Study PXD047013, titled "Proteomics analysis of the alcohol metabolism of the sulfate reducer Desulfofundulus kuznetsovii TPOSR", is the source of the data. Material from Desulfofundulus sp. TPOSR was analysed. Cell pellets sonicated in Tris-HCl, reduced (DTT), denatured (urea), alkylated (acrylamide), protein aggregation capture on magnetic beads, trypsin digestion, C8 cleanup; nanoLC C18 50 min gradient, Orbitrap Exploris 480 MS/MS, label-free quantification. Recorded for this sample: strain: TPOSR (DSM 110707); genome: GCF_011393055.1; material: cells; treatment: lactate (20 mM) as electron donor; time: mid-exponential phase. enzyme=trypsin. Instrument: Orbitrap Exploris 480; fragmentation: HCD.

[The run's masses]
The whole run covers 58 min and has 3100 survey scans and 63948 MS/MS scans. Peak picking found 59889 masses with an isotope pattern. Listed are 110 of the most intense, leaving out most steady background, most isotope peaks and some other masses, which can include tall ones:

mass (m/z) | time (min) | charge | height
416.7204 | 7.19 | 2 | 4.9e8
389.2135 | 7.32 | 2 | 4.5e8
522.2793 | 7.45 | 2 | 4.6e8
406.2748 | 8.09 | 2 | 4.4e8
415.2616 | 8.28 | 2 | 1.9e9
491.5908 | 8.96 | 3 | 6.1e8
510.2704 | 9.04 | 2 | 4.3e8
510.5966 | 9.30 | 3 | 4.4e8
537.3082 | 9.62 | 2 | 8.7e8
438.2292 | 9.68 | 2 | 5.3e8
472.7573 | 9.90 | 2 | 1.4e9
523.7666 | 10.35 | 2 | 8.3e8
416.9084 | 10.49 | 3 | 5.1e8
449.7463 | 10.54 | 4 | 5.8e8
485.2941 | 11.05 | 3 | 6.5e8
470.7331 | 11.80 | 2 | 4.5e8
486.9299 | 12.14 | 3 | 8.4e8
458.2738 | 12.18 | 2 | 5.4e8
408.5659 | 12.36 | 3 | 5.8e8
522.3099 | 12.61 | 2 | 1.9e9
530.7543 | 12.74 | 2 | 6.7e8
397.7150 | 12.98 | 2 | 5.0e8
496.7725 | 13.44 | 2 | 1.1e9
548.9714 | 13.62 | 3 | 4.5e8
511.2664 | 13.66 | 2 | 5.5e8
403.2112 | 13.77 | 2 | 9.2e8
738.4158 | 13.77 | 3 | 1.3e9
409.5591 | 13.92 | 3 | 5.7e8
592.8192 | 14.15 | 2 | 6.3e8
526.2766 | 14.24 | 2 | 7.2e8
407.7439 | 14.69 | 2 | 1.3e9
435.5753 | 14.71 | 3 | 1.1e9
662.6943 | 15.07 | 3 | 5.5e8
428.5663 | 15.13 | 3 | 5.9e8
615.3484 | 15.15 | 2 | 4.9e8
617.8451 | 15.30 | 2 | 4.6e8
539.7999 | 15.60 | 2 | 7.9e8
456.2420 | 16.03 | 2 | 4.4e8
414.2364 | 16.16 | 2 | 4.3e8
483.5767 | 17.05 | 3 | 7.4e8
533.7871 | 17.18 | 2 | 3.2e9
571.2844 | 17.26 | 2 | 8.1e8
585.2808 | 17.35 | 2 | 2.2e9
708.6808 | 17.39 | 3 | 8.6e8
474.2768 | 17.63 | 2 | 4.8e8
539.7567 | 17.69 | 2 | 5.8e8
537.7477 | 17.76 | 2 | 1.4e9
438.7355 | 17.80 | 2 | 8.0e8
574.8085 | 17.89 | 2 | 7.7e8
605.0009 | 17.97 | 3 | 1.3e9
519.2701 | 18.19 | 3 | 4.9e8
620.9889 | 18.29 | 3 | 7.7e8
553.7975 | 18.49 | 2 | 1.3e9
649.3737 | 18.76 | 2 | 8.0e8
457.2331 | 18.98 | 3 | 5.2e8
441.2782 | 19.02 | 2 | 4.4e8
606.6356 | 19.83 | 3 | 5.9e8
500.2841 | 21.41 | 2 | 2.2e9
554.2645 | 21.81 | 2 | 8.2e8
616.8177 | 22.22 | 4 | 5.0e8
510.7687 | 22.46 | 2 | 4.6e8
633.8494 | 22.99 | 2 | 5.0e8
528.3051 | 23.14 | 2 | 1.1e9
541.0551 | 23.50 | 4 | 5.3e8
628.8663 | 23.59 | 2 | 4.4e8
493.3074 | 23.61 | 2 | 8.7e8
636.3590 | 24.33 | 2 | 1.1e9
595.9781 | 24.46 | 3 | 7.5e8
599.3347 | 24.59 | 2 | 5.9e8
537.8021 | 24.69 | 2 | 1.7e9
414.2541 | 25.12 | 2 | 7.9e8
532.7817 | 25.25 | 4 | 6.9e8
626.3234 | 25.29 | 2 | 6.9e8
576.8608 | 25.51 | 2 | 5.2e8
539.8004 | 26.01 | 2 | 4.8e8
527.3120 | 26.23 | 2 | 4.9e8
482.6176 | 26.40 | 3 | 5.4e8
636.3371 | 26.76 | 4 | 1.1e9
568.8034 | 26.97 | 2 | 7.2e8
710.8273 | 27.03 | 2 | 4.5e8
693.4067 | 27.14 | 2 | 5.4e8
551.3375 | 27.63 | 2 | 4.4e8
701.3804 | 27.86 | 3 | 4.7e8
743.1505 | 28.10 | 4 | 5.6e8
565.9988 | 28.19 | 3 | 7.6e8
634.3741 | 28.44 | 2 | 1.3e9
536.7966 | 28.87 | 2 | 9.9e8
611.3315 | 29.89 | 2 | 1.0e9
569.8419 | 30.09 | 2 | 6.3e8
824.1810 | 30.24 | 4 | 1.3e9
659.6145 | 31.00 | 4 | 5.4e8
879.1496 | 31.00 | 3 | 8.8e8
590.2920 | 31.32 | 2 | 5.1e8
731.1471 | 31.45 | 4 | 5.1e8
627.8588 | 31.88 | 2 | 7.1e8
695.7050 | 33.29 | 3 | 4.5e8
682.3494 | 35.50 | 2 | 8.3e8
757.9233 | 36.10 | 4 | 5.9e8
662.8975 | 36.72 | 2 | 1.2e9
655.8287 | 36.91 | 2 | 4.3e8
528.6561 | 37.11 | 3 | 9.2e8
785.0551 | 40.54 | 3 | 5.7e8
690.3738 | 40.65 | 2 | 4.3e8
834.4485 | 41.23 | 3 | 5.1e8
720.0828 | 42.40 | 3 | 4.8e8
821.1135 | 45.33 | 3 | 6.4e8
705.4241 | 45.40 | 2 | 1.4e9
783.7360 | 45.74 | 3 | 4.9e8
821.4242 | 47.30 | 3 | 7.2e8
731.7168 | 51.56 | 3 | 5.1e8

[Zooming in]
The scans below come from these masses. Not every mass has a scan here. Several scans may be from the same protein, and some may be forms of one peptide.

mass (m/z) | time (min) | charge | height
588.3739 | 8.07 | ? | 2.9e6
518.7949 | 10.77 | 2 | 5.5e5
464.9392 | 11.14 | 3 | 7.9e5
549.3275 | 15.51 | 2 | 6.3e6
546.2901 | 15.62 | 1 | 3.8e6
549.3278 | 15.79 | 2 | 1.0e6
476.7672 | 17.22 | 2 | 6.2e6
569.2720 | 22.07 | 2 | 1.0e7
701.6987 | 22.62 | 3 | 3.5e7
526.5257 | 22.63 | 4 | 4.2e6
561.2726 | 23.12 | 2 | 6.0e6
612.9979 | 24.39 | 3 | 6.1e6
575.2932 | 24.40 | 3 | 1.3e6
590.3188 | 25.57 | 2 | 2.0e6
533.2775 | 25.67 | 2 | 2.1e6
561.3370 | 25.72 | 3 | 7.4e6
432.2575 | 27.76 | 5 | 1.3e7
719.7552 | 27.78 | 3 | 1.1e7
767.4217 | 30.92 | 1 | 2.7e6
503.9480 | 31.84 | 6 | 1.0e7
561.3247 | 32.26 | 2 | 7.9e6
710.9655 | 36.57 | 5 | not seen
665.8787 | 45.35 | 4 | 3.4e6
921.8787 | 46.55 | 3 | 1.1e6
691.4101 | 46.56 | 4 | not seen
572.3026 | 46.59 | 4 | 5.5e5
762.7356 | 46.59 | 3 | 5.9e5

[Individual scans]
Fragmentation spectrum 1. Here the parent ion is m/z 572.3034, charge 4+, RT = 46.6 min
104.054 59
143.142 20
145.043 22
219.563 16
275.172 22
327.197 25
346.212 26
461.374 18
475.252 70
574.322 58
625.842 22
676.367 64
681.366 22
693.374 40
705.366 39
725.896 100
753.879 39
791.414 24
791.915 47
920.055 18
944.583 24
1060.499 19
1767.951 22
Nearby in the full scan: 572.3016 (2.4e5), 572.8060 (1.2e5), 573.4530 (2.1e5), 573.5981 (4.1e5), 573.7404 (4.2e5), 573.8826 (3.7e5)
Leading candidate: SLMHLVVAGTRDAVMMVEAGAK
Match confidence: good, 90%
Fragment matches:
imm(M)	104.054
y3	275.172
y4	346.212
y5	475.252
y6	574.322
b13++	676.367
b6	681.366
y7	705.366
b14++	725.896
y15++	753.879
b15++	791.414

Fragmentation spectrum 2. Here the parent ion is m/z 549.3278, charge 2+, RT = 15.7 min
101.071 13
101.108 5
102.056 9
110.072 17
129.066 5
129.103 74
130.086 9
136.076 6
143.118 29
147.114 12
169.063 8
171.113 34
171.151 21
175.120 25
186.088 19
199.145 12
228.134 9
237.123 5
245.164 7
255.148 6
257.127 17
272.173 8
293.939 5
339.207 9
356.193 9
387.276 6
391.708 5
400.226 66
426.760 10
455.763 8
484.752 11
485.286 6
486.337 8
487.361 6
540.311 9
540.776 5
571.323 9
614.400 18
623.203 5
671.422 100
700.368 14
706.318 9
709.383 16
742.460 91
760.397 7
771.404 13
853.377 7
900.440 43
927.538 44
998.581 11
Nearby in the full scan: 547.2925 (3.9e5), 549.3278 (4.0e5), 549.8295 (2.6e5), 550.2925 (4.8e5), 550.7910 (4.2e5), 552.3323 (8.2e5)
Leading candidate: VAGQAGGAVLVR
Match confidence: firm, 99%
Fragment matches:
imm(Q)	101.071
internal AG	129.066
a2	143.118
b2	171.113
y1	175.120
internal GQ	186.088
b3	228.134
internal AGQ	257.127
b4	356.193
y3	387.276
y10-NH3++	455.763
y4	486.337
y6	614.400
y7	671.422
y8	742.460
y10	927.538
y11	998.581
Likely interfering peptide: VVEAEAEVPR, 2+, precursor 549.80. Ions: b2 199.145, y2 272.173, y5 571.323, y6 700.368, y7 771.404, y8 900.440

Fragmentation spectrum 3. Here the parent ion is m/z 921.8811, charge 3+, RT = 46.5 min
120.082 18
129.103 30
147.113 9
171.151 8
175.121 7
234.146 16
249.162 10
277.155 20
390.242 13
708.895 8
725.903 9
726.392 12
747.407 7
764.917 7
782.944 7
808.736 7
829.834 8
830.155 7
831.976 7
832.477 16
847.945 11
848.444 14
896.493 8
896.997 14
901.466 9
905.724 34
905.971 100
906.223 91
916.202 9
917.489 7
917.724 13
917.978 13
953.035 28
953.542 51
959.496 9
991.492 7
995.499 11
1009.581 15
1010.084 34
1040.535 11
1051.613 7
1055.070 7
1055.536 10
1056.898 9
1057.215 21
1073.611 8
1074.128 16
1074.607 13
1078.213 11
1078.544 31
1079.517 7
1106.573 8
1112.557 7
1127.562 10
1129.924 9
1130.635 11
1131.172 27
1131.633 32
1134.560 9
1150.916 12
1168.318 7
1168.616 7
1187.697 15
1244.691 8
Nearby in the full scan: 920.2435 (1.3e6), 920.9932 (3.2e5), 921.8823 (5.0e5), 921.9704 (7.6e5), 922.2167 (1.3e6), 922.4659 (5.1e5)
Leading candidate: LYILNKILEVIPAPRPELSPYAPR isolated at M+1
Match confidence: good, 85%
Also possible: anything else, speculative, 15%
Fragment matches:
y1	175.121
a2	249.162
b2	277.155
b3	390.242
y13++	725.903
y15++	831.976
y15++ iso1	832.477
y16++	896.493
y16++ iso1	896.997
y17++	953.035
y17++ iso1	953.542
y18++	1009.581
y18++ iso1	1010.084
y19++	1073.611
y20++	1130.635
y10-NH3	1168.616

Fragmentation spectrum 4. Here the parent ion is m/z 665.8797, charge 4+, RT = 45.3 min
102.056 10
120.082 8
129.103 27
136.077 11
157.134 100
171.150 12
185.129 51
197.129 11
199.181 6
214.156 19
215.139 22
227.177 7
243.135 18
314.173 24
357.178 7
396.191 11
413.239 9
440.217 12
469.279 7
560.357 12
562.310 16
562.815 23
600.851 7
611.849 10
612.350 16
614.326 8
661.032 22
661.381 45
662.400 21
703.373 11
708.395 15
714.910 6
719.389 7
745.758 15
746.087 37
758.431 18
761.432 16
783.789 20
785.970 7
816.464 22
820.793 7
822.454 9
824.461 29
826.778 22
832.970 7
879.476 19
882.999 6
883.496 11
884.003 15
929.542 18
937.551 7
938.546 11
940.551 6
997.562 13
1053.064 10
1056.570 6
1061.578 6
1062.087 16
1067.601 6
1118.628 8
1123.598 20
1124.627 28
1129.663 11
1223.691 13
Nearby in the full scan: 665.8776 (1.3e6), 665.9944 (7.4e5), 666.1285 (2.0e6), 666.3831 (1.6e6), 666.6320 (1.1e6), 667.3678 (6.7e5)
Leading candidate: ALEIIENITKDVVVGEIYTGKVTR
Match confidence: good, 90%
Fragment matches:
imm(E)	102.056
imm(Y)	136.077
a2	157.134
b2	185.129
b3	314.173
internal IEN	357.178
internal DVVV	413.239
y8++	469.279
y5	560.357
y10++	562.310
y10++ iso1	562.815
y11++	611.849
y12++	661.381
y7	824.461
b8-NH3	879.476
y16++	882.999
y16++ iso1	883.496
y16++ iso2	884.003
y8	937.551
b9	997.562

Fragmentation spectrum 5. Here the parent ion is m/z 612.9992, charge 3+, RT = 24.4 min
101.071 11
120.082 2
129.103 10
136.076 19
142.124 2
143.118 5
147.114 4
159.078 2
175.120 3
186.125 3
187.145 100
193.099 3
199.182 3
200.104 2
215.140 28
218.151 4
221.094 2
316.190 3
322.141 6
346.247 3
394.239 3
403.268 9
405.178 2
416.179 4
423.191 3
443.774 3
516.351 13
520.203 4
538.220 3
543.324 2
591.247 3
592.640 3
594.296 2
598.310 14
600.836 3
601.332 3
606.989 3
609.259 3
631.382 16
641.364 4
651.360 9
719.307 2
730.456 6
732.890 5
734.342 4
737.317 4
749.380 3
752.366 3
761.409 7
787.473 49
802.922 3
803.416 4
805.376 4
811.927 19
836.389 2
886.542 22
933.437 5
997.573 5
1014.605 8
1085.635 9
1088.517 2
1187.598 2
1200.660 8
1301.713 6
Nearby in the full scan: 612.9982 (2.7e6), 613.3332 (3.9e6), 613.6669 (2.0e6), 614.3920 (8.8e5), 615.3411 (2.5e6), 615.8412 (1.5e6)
Leading candidate: unassigned

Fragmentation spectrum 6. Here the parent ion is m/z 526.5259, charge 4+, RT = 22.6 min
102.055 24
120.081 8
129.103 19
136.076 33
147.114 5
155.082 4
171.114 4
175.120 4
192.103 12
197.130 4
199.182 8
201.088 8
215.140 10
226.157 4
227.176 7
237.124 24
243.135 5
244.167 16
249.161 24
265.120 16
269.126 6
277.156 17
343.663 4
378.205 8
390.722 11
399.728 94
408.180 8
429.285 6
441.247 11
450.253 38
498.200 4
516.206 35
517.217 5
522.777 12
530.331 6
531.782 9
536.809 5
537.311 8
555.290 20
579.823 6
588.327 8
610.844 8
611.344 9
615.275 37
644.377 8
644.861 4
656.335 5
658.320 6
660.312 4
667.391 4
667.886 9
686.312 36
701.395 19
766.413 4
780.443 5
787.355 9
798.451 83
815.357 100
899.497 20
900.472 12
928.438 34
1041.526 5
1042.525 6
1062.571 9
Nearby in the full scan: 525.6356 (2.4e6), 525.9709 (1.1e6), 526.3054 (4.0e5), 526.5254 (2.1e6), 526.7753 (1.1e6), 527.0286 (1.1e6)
Leading candidate: ERDDVAEILYTPGNTGKPK
Match confidence: firm, 98%
Fragment matches:
a1	102.055
y1-H2O	129.103
imm(Y)	136.076
y1	147.114
internal PG	155.082
internal VA	171.114
internal IL-CO	199.182
internal AE	201.088
internal EI-CO	215.140
y2-H2O	226.157
internal IL	227.176
internal YT-CO	237.124
internal EI	243.135
y2	244.167
internal LY-CO	249.161
internal YT	265.120
b2-NH3	269.126
internal LY	277.156
b6++	343.663
internal LYT	378.205
y8-H2O++	390.722
y8++	399.728
b7++	408.180
y4	429.285
y9-H2O++	441.247
y9++	450.253
b4-H2O	498.200
b4	516.206
y10-H2O++	522.777
y5	530.331
y10++	531.782
internal PGNTGK	555.290
y11++	588.327
b5	615.275
y6	644.377
y12++	644.861
a6	658.320
b6	686.312
y7	701.395
y8-H2O	780.443
a7	787.355
y8	798.451
b7	815.357
y9	899.497
y17-H2O++	900.472
b8	928.438
b9	1041.526
b9 iso1	1042.525
y10	1062.571

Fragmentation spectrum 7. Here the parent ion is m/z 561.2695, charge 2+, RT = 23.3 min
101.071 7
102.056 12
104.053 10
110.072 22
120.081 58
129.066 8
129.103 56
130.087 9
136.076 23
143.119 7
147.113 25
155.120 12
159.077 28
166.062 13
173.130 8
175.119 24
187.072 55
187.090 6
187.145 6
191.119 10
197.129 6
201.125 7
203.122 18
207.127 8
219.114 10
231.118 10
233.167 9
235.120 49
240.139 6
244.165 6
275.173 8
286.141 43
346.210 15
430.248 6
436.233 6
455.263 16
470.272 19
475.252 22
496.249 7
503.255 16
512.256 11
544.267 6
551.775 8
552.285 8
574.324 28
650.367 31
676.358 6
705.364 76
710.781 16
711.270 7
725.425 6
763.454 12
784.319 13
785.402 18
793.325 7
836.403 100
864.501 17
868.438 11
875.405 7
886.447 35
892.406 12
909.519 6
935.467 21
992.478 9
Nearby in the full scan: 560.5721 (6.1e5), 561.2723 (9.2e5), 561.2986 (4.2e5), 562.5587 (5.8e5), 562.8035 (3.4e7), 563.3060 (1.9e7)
Compared with scan 1, this peptide measures about 1164.66 Da lighter. Recurring here: that scan's y3, y4, y5, y6 and y7.
Leading candidate: DAVMMVEAGAK
Match confidence: good, 90%
Fragment matches:
imm(E)	102.056
imm(M)	104.053
y1-H2O	129.103
y1-NH3	130.087
y1	147.113
a2	159.077
b2	187.072
y2-NH3	201.125
y3	275.173
b3	286.141
y4	346.210
y5	475.252
y6	574.324
y7	705.364
y8	836.403
y9	935.467

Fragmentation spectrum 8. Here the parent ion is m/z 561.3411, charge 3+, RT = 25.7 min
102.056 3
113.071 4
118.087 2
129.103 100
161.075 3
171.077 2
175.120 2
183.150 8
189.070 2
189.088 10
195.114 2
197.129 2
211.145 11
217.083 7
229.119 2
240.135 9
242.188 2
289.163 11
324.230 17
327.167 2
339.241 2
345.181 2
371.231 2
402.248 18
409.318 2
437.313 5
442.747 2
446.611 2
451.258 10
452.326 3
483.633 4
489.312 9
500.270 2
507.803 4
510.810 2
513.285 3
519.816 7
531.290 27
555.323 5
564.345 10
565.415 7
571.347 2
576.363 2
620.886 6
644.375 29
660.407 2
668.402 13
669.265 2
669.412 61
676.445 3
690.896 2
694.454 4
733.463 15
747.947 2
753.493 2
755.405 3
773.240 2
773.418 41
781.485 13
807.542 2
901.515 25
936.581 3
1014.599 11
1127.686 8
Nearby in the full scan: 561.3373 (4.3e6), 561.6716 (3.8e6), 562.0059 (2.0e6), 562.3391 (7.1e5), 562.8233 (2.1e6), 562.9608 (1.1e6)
Leading candidate: SEKPILIKEIEIGGR
Match confidence: good, 90%
Fragment matches:
imm(E)	102.056
y1	175.120
internal PI-CO	183.150
a2	189.088
internal PI	211.145
b2	217.083
internal IK	242.188
y3	289.163
internal PIL	324.230
b3-H2O	327.167
internal KPI	339.241
b3	345.181
internal IKE	371.231
y4	402.248
internal PILI	437.313
y8-NH3++	442.747
y12+++	446.611
y8++	451.258
internal KPIL	452.326
y13+++	489.312
internal KEIE	500.270
y9++	507.803
b9-H2O++	510.810
y5-H2O	513.285
b9++	519.816
y5	531.290
b5	555.323
y10++	564.345
b10++	576.363
y11++	620.886
y6	644.375
y12-H2O++	660.407
b6	668.402
y12++	669.412
internal PILIKE	694.454
y13++	733.463
a7	753.493
y7-H2O	755.405
y7	773.418
b7	781.485
y8	901.515
y9	1014.599
y10	1127.686

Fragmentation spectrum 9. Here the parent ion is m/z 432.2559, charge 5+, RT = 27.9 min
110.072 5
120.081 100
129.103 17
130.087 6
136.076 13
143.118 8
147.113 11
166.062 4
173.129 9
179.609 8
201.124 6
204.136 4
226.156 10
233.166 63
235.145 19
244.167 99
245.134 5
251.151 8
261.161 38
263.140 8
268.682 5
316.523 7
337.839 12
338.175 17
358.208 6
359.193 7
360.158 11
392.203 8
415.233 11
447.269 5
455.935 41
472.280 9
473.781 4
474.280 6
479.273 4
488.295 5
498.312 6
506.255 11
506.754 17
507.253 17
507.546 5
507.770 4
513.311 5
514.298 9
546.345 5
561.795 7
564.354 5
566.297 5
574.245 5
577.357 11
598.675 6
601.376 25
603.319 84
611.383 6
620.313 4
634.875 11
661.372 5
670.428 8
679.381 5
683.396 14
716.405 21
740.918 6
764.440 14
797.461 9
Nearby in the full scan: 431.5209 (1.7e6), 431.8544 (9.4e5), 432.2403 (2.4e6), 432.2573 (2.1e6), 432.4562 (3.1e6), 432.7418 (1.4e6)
Leading candidate: IIHTVIDPDKIREVIGPGGK
Match confidence: fair, 70%
Also possible: ILHTVIDPDKIREVIGPGGK, speculative, 25%
The I/L forms fit the peaks equally well.
Fragment matches (first sequence):
imm(H)	110.072
y1-H2O	129.103
y1-NH3	130.087
y1	147.113
y4++	179.609
y2	204.136
y3	261.161
y4	358.208
y5	415.233
b4-H2O	447.269
y13+++	455.935
y10++	513.311
b5-H2O	546.345
b5	564.354
y11++	577.357
y17+++	598.675
y12++	634.875
y13++	683.396
y14++	740.918
y15++	797.461
Likely interfering peptide: FLMIDPK, 2+, precursor 432.24. Ions: y2 244.167, y3 359.193, b3 392.203, y4 472.280, y5 603.319, b5 620.313, y6 716.405

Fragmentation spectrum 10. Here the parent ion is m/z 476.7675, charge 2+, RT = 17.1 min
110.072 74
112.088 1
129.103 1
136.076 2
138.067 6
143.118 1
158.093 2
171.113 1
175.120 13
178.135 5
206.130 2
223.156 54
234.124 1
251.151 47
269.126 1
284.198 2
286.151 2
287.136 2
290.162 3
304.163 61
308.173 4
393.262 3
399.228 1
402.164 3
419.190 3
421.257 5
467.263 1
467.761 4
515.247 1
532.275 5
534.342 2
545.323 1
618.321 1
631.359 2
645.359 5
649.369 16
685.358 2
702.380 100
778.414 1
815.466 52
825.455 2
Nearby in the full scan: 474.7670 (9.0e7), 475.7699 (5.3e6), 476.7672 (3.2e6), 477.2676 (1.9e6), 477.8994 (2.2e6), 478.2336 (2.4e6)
Leading candidate: HLK(+42.01)EDLR
Match confidence: speculative, 15%
Also possible: HLEK(+42.01)DLR, speculative, 10%; anything else, fair, 75%
These differ by one swap of neighbours.
Fragment matches (first sequence):
imm(H)	110.072
imm(R-NH3)	112.088
imm(K(ac))	143.118
y1-NH3	158.093
y1	175.120
a2	223.156
b2	251.151
internal LK(+42.01)	284.198
a3	393.262
y6-H2O++	399.228
b3	421.257
precursor-H2O++	467.761
y4-NH3	515.247
y4	532.275
y5-NH3	685.358
y5	702.380
b6	778.414
y6	815.466

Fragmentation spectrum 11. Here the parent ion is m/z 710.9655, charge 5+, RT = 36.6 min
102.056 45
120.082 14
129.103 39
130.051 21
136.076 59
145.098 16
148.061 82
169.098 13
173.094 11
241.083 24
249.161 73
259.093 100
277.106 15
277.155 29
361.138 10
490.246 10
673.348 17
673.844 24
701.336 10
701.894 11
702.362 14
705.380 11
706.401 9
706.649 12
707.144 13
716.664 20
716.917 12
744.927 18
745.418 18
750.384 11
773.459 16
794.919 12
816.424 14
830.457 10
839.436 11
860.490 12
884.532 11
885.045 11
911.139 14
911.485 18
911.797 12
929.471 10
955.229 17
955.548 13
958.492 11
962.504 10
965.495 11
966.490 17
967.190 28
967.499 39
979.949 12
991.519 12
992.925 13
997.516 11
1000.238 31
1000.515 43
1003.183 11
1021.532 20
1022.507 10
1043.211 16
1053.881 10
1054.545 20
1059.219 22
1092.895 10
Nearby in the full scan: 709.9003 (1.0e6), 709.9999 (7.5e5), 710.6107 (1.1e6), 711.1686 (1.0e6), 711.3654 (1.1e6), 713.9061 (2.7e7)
Leading candidate: no peptide assigned

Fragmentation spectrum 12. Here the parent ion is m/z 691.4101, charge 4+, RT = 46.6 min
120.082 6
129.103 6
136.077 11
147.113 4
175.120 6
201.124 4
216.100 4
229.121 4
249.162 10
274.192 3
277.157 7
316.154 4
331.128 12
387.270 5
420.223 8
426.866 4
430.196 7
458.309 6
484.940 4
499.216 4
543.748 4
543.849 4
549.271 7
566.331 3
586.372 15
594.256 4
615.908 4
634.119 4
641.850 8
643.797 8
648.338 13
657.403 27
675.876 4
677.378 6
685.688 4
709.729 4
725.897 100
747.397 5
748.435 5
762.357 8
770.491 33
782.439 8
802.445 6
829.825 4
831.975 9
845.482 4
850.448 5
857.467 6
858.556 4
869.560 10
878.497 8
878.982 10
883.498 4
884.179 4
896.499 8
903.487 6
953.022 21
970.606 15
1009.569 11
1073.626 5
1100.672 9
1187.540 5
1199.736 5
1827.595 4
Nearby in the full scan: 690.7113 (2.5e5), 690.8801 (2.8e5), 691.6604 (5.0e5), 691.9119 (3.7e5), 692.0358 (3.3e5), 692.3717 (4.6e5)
Leading candidate: LYILNKILEVIPAPRPELSPYAPR
Match confidence: good, 90%
Fragment matches:
imm(Y)	136.077
y1	175.120
internal LS	201.124
internal EV	229.121
a2	249.162
b2	277.157
y11++	641.850
y12++	677.378
y13++	725.897
y14++	782.439
y15++	831.975
b7	858.556
y16++	896.499
y17++	953.022
y18++	1009.569
y19++	1073.626
b9	1100.672
b10	1199.736
Likely interfering peptide: TNDVAGDGTTTATVLAQAIVR, 3+, precursor 692.03. Ions: b2 216.100, b3 331.128, b4 430.196, y4 458.309, y5 586.372, y6 657.403, y7 770.491, y8 869.560, y9 970.606

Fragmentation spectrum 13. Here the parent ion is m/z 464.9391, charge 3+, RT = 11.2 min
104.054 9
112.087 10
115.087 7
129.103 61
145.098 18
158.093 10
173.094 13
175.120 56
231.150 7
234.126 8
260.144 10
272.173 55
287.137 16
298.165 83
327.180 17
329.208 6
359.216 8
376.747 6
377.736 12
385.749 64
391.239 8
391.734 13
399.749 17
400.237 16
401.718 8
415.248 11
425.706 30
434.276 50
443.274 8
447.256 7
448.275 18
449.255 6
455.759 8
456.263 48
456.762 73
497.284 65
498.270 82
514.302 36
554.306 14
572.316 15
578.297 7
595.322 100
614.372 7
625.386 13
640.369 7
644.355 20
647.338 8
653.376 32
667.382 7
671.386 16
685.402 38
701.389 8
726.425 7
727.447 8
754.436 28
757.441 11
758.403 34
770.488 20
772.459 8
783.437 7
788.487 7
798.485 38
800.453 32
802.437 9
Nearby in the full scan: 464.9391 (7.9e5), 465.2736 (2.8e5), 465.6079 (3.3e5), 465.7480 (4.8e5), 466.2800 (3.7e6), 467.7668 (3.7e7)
Leading candidate: LSRKEALPPEPR
Match confidence: firm, 99%
Fragment matches:
imm(R-NH3)	112.087
y1-NH3	158.093
y1	175.120
y2	272.173
y5++	298.165
b7-NH3++	391.239
b7++	399.749
b8++	448.275
y4	498.270
y5-NH3	578.297
y5	595.322
b5	614.372
y11++	640.369
b6	685.402
a7	770.488
b7	798.485
Likely interfering peptide: TANFPPQR, 2+, precursor 465.74. Ions: b2 173.094, b3 287.137, y4 497.284, y5 644.355, y6 758.403

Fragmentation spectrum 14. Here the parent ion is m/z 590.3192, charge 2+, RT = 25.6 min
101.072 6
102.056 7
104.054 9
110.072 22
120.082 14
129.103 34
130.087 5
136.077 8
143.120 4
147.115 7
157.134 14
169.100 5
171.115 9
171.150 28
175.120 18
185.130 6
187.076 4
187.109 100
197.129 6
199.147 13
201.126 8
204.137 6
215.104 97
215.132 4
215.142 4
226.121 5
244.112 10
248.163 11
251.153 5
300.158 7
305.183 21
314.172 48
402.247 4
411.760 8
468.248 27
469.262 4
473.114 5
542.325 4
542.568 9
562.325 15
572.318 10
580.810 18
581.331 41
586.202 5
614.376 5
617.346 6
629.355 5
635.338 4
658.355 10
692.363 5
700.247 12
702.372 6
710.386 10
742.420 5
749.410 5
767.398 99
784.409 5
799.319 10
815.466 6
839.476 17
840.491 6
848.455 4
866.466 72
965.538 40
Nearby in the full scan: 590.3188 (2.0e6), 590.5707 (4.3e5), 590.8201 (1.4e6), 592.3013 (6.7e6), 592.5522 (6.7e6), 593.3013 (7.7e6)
Leading candidate: DVVVGEIYTGK
Match confidence: firm, 99%
Fragment matches:
imm(E)	102.056
y1-H2O	129.103
y1-NH3	130.087
imm(Y)	136.077
y1	147.115
internal VV-CO	171.150
a2	187.109
internal VV	199.147
y2	204.137
b2	215.104
internal GEI	300.158
y3	305.183
b3	314.172
y4	468.248
y5	581.331
y6-H2O	692.363
y7	767.398
y8-H2O	848.455
y8	866.466
y9	965.538

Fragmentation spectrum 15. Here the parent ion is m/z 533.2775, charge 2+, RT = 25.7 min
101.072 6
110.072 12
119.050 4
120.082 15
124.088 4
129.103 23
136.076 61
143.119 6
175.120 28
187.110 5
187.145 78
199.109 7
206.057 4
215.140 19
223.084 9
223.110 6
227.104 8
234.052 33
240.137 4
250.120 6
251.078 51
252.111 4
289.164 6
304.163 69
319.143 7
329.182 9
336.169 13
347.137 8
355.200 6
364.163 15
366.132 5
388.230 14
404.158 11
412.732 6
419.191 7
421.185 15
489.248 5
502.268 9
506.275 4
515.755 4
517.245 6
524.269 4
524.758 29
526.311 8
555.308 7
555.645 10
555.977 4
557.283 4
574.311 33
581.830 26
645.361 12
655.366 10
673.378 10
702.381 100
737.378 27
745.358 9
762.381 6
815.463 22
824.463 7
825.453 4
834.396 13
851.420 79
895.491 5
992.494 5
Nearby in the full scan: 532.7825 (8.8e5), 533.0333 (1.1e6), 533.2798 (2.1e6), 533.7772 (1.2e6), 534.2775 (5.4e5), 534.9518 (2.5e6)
Leading candidate: TLNYWVNR
Match confidence: firm, 99%
Fragment matches:
imm(Y)	136.076
y1	175.120
a2	187.145
b2	215.140
y2	289.164
b3	329.182
y3	388.230
precursor-H2O++	524.269
precursor-NH3++	524.758
y4-NH3	557.283
y4	574.311
y5	737.378
y6-NH3	834.396
y6	851.420

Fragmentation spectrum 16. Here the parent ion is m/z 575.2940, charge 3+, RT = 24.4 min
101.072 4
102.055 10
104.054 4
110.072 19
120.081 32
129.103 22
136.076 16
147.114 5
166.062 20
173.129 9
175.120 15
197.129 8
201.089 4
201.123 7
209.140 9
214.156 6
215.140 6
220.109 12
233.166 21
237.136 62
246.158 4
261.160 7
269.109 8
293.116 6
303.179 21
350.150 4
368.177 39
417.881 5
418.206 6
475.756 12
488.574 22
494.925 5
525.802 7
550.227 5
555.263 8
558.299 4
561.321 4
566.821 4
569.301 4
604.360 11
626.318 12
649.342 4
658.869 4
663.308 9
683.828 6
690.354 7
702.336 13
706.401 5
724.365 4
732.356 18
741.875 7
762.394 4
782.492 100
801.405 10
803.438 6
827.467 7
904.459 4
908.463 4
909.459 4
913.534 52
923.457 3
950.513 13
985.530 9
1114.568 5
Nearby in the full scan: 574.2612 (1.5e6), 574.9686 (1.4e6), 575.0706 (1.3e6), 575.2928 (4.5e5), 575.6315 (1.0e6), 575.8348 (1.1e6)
Leading candidate: LFPDHEALVFHDQR
Match confidence: firm, 99%
Fragment matches:
imm(Q)	101.072
imm(E)	102.055
imm(H)	110.072
imm(F)	120.081
y1	175.120
a2	233.166
b2	261.160
y2	303.179
y3	418.206
y12+++	488.574
internal PDHEA	550.227
y4	555.263
y10++	626.318
internal PDHEAL	663.308
y11++	683.828
y5	702.336
y12++	732.356
y6	801.405
b8	923.457
y8	985.530
y9	1114.568

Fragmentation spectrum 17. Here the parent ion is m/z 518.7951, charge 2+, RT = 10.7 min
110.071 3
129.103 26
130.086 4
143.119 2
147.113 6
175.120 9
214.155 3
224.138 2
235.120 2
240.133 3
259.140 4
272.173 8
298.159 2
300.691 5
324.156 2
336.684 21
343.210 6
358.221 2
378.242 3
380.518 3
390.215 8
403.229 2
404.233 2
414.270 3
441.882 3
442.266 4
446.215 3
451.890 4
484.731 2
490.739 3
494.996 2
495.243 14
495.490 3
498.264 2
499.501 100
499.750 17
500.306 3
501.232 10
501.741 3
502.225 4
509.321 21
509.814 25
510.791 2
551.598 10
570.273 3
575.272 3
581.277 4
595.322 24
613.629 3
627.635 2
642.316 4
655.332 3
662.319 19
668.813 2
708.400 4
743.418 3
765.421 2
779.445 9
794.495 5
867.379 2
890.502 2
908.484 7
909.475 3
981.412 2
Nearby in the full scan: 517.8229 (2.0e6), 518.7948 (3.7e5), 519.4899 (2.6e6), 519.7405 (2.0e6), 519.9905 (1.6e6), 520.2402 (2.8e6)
Compared with scan 13, the neutral mass is about 356.22 Da lighter. Recurring here: scan 13's y1, y2, y4, y5 and y5++. Moved by the same mass: that scan's b7 to 442.266 (b4 here).
Leading candidate: KEALPPEPR
Match confidence: firm, 99%
Fragment matches:
y1	175.120
b2-H2O	240.133
y2	272.173
y5++	298.159
a4	414.270
b4	442.266
y4	498.264
y5	595.322
y6	708.400
b7	765.421
y7	779.445
y8	908.484

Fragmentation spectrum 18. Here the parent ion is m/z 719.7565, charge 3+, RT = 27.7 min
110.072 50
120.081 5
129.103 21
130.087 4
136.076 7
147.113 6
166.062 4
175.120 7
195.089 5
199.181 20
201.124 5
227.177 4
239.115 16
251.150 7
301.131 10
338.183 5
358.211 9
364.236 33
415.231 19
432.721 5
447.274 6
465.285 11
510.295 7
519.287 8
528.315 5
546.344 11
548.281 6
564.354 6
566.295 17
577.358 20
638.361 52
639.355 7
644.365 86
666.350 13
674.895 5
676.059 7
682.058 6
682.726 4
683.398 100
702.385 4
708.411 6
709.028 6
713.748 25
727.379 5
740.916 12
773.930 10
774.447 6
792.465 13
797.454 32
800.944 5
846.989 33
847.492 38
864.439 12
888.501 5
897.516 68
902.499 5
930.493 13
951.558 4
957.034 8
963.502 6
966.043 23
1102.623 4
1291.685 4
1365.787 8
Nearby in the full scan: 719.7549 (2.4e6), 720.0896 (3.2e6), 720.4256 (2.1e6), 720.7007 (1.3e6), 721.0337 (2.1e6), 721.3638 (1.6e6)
Leading candidate: IIHTVIDPDKIREVIGPGGK
Match confidence: fair, 70%
Also possible: ILHTVIDPDKIREVIGPGGK, speculative, 25%
The I/L forms fit the peaks equally well.
Fragment matches (first sequence):
imm(H)	110.072
y1-H2O	129.103
y1-NH3	130.087
y1	147.113
a2	199.181
internal TV	201.124
b2	227.177
internal HT	239.115
internal IH	251.150
internal HTV	338.183
y4	358.211
b3	364.236
y5	415.231
b4-H2O	447.274
b4	465.285
y6	528.315
b5-H2O	546.344
b5	564.354
y11++	577.358
y18+++	644.365
y13-NH3++	674.895
y19+++	682.058
y13++	683.398
precursor-H2O+++	713.748
y14++	740.916
b7-H2O	774.447
b7	792.465
y15++	797.454
y16++	846.989
y16++ iso1	847.492
y17-H2O++	888.501
y17++	897.516
y18-H2O++	957.034
y18++	966.043
y13	1365.787

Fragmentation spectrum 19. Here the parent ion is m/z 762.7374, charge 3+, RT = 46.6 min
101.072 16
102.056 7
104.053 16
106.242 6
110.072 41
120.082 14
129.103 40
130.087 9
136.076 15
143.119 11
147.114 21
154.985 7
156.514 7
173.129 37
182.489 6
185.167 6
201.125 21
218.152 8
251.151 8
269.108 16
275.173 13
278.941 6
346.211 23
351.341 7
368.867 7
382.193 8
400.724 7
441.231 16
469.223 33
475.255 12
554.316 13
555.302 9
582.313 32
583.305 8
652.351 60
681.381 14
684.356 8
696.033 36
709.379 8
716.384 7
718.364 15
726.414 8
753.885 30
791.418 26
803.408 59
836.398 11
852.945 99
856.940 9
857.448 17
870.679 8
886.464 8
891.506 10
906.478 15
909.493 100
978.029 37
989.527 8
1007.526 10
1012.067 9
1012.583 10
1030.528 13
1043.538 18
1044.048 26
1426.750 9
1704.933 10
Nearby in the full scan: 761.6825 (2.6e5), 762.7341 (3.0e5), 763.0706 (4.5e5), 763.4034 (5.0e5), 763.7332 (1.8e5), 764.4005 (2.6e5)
Same neutral mass as scan 1, in a different charge state and at about the same time. The peaks in common include that scan's b6, b15++, y3, y4, y5 and y15++.
Leading candidate: SLMHLVVAGTRDAVMMVEAGAK
Match confidence: firm, 99%
Fragment matches:
imm(E)	102.056
imm(M)	104.053
imm(H)	110.072
y1-H2O	129.103
y1-NH3	130.087
y1	147.114
a2	173.129
b2	201.125
y2	218.152
internal HL	251.151
internal MH	269.108
y3	275.173
y4	346.211
internal LMH	382.193
a4	441.231
b4	469.223
y5	475.255
a5	554.316
b5	582.313
y19+++	652.351
b6	681.381
y20+++	696.033
y14++	718.364
y15++	753.885
b15++	791.418
y16++	803.408
y8	836.398
y17++	852.945
b16++	856.940
b16++ iso1	857.448
b17++	906.478
y18++	909.493
y19++	978.029
y20++	1043.538
y20++ iso1	1044.048

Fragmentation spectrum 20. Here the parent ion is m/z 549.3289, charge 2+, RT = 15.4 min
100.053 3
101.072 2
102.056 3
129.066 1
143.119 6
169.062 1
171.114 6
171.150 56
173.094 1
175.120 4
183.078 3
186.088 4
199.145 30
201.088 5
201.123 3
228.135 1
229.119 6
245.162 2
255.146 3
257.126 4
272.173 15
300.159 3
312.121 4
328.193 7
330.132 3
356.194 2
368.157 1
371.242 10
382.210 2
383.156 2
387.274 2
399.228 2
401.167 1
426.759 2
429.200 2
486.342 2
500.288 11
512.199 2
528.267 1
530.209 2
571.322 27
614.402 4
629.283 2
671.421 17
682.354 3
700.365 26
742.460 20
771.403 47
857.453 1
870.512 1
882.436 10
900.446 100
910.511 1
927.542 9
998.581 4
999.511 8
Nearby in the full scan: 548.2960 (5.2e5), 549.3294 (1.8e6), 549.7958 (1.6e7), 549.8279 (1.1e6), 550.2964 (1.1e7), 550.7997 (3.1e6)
The same precursor as scan 2 and at about the same time. Recurring here: scan 2's y1, y3, y4, y6, y7, y8, y10 and y11.
Leading candidate: VAGQAGGAVLVR
Match confidence: firm, 99%
Fragment matches:
imm(Q)	101.072
a2	143.119
b2	171.114
y1	175.120
b3	228.135
b4	356.194
y3	387.274
y4	486.342
y6	614.402
y7	671.421
y8	742.460
y9	870.512
y10-NH3	910.511
y10	927.542
y11	998.581
Likely interfering peptide: VVEAEAEVPR, 2+, precursor 549.80. Ions: b2 199.145, y2 272.173, y3 371.242, b4 399.228, y4 500.288, b5 528.267, y5 571.322, y6 700.365, y7 771.403, y8 900.446, y9 999.511

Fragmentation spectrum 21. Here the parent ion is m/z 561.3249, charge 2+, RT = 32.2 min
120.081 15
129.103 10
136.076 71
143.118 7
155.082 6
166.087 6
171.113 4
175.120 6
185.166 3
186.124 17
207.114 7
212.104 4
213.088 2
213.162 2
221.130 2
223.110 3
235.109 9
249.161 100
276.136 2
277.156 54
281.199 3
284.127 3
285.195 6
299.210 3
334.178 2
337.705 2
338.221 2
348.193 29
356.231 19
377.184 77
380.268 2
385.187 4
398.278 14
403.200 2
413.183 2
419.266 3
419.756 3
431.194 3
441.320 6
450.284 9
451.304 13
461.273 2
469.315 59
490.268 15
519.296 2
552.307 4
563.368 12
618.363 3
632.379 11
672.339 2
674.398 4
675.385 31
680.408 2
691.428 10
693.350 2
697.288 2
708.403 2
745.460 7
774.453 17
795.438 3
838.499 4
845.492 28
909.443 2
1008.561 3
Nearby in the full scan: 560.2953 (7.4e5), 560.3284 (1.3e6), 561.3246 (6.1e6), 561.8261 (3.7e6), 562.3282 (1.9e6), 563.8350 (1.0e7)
Leading candidate: LYAVGKIPGGF
Match confidence: firm, 99%
Fragment matches:
imm(F)	120.081
imm(Y)	136.076
internal AV-CO	143.118
internal PG	155.082
y1	166.087
internal AV	171.113
internal GK	186.124
internal YA-CO	207.114
internal PGG	212.104
y2	223.110
internal YA	235.109
a2	249.161
b2	277.156
internal VGK	285.195
internal GKI	299.210
internal YAV	334.178
b3	348.193
internal AVGK	356.231
y4	377.184
internal VGKI	398.278
y5	490.268
y6	618.363
b6	632.379
y7	675.385
b7	745.460
y8	774.453
y9	845.492
y10	1008.561

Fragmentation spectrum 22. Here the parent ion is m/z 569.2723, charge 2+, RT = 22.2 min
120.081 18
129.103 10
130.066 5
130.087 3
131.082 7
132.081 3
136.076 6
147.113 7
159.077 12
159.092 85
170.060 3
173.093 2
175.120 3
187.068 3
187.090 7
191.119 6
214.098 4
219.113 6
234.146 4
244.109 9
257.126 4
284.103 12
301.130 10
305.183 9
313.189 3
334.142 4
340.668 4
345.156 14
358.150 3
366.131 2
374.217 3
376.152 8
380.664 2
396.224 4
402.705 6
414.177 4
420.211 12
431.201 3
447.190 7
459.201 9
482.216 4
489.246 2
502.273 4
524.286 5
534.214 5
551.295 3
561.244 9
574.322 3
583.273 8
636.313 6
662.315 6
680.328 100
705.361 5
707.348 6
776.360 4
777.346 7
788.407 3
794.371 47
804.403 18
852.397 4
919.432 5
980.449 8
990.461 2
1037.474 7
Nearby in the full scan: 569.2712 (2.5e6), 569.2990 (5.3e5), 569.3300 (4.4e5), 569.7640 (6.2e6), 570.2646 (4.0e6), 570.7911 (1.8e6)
Relative to scan 7, this peptide measures about 16.01 Da heavier. The peaks in common include scan 7's y1, y6 and y7. Shifted by that mass: that scan's y8 to 852.397.
Leading candidate: DAVM(+15.99)MVEAGAK
Match confidence: good, 85%
Also possible: anything else, speculative, 15%
Fragment matches:
y1-H2O	129.103
y1-NH3	130.087
y1	147.113
a2	159.077
y6	574.322
y7	705.361
y8	852.397

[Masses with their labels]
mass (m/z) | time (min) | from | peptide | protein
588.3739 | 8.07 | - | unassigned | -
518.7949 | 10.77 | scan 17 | KEALPPEPR | pnp
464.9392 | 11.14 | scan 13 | LSRKEALPPEPR | pnp
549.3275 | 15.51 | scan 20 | VAGQAGGAVLVR | a variant or close relative of pnp
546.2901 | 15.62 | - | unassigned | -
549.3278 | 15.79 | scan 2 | VAGQAGGAVLVR | a variant or close relative of pnp
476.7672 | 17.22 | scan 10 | HLK(+42.01)EDLR (only a guess) | -
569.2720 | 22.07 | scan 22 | DAVM(+15.99)MVEAGAK | pnp
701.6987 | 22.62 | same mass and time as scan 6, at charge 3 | ERDDVAEILYTPGNTGKPK | Long-chain acyl-CoA synthetase (A0A1M6CA25)
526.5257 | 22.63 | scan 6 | ERDDVAEILYTPGNTGKPK | Long-chain acyl-CoA synthetase (A0A1M6CA25)
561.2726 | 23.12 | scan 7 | DAVMMVEAGAK | pnp
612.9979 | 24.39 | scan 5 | unassigned | -
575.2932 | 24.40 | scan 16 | LFPDHEALVFHDQR | Long-chain acyl-CoA synthetase (A0A1M6CA25)
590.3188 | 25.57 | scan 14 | DVVVGEIYTGK | pnp
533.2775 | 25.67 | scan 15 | TLNYWVNR | Long-chain acyl-CoA synthetase (A0A1M6CA25)
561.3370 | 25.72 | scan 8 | SEKPILIKEIEIGGR | pnp
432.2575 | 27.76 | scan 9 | IIHTVIDPDKIREVIGPGGK (I or L uncertain) | pnp
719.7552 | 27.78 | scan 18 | IIHTVIDPDKIREVIGPGGK (I or L uncertain) | pnp
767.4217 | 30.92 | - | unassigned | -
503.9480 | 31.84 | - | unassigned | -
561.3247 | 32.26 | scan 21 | LYAVGKIPGGF | pnp
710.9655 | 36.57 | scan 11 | unassigned | -
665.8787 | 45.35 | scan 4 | ALEIIENITKDVVVGEIYTGKVTR | pnp
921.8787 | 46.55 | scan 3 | LYILNKILEVIPAPRPELSPYAPR isolated at M+1 | pnp
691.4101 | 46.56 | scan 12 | LYILNKILEVIPAPRPELSPYAPR | pnp
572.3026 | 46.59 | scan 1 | SLMHLVVAGTRDAVMMVEAGAK | pnp
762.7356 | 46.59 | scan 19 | SLMHLVVAGTRDAVMMVEAGAK | pnp

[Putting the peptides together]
- Scans 1, 2, 3, 4, 7, 8, 9, 12, 13, 14, 17, 18, 19, 20, 21 and 22: 11 peptides of Polyribonucleotide nucleotidyltransferase (pnp, A0A1M6B5I4, Desulfofundulus thermosubterraneus) or of its close relatives.
- Scans 6, 15 and 16: 3 peptides of Long-chain acyl-CoA synthetase (SAMN02745219_00613, A0A1M6CA25, Desulfofundulus thermosubterraneus). These scans cover residues 13-26, 31-38 and 157-175 of its 514 residues.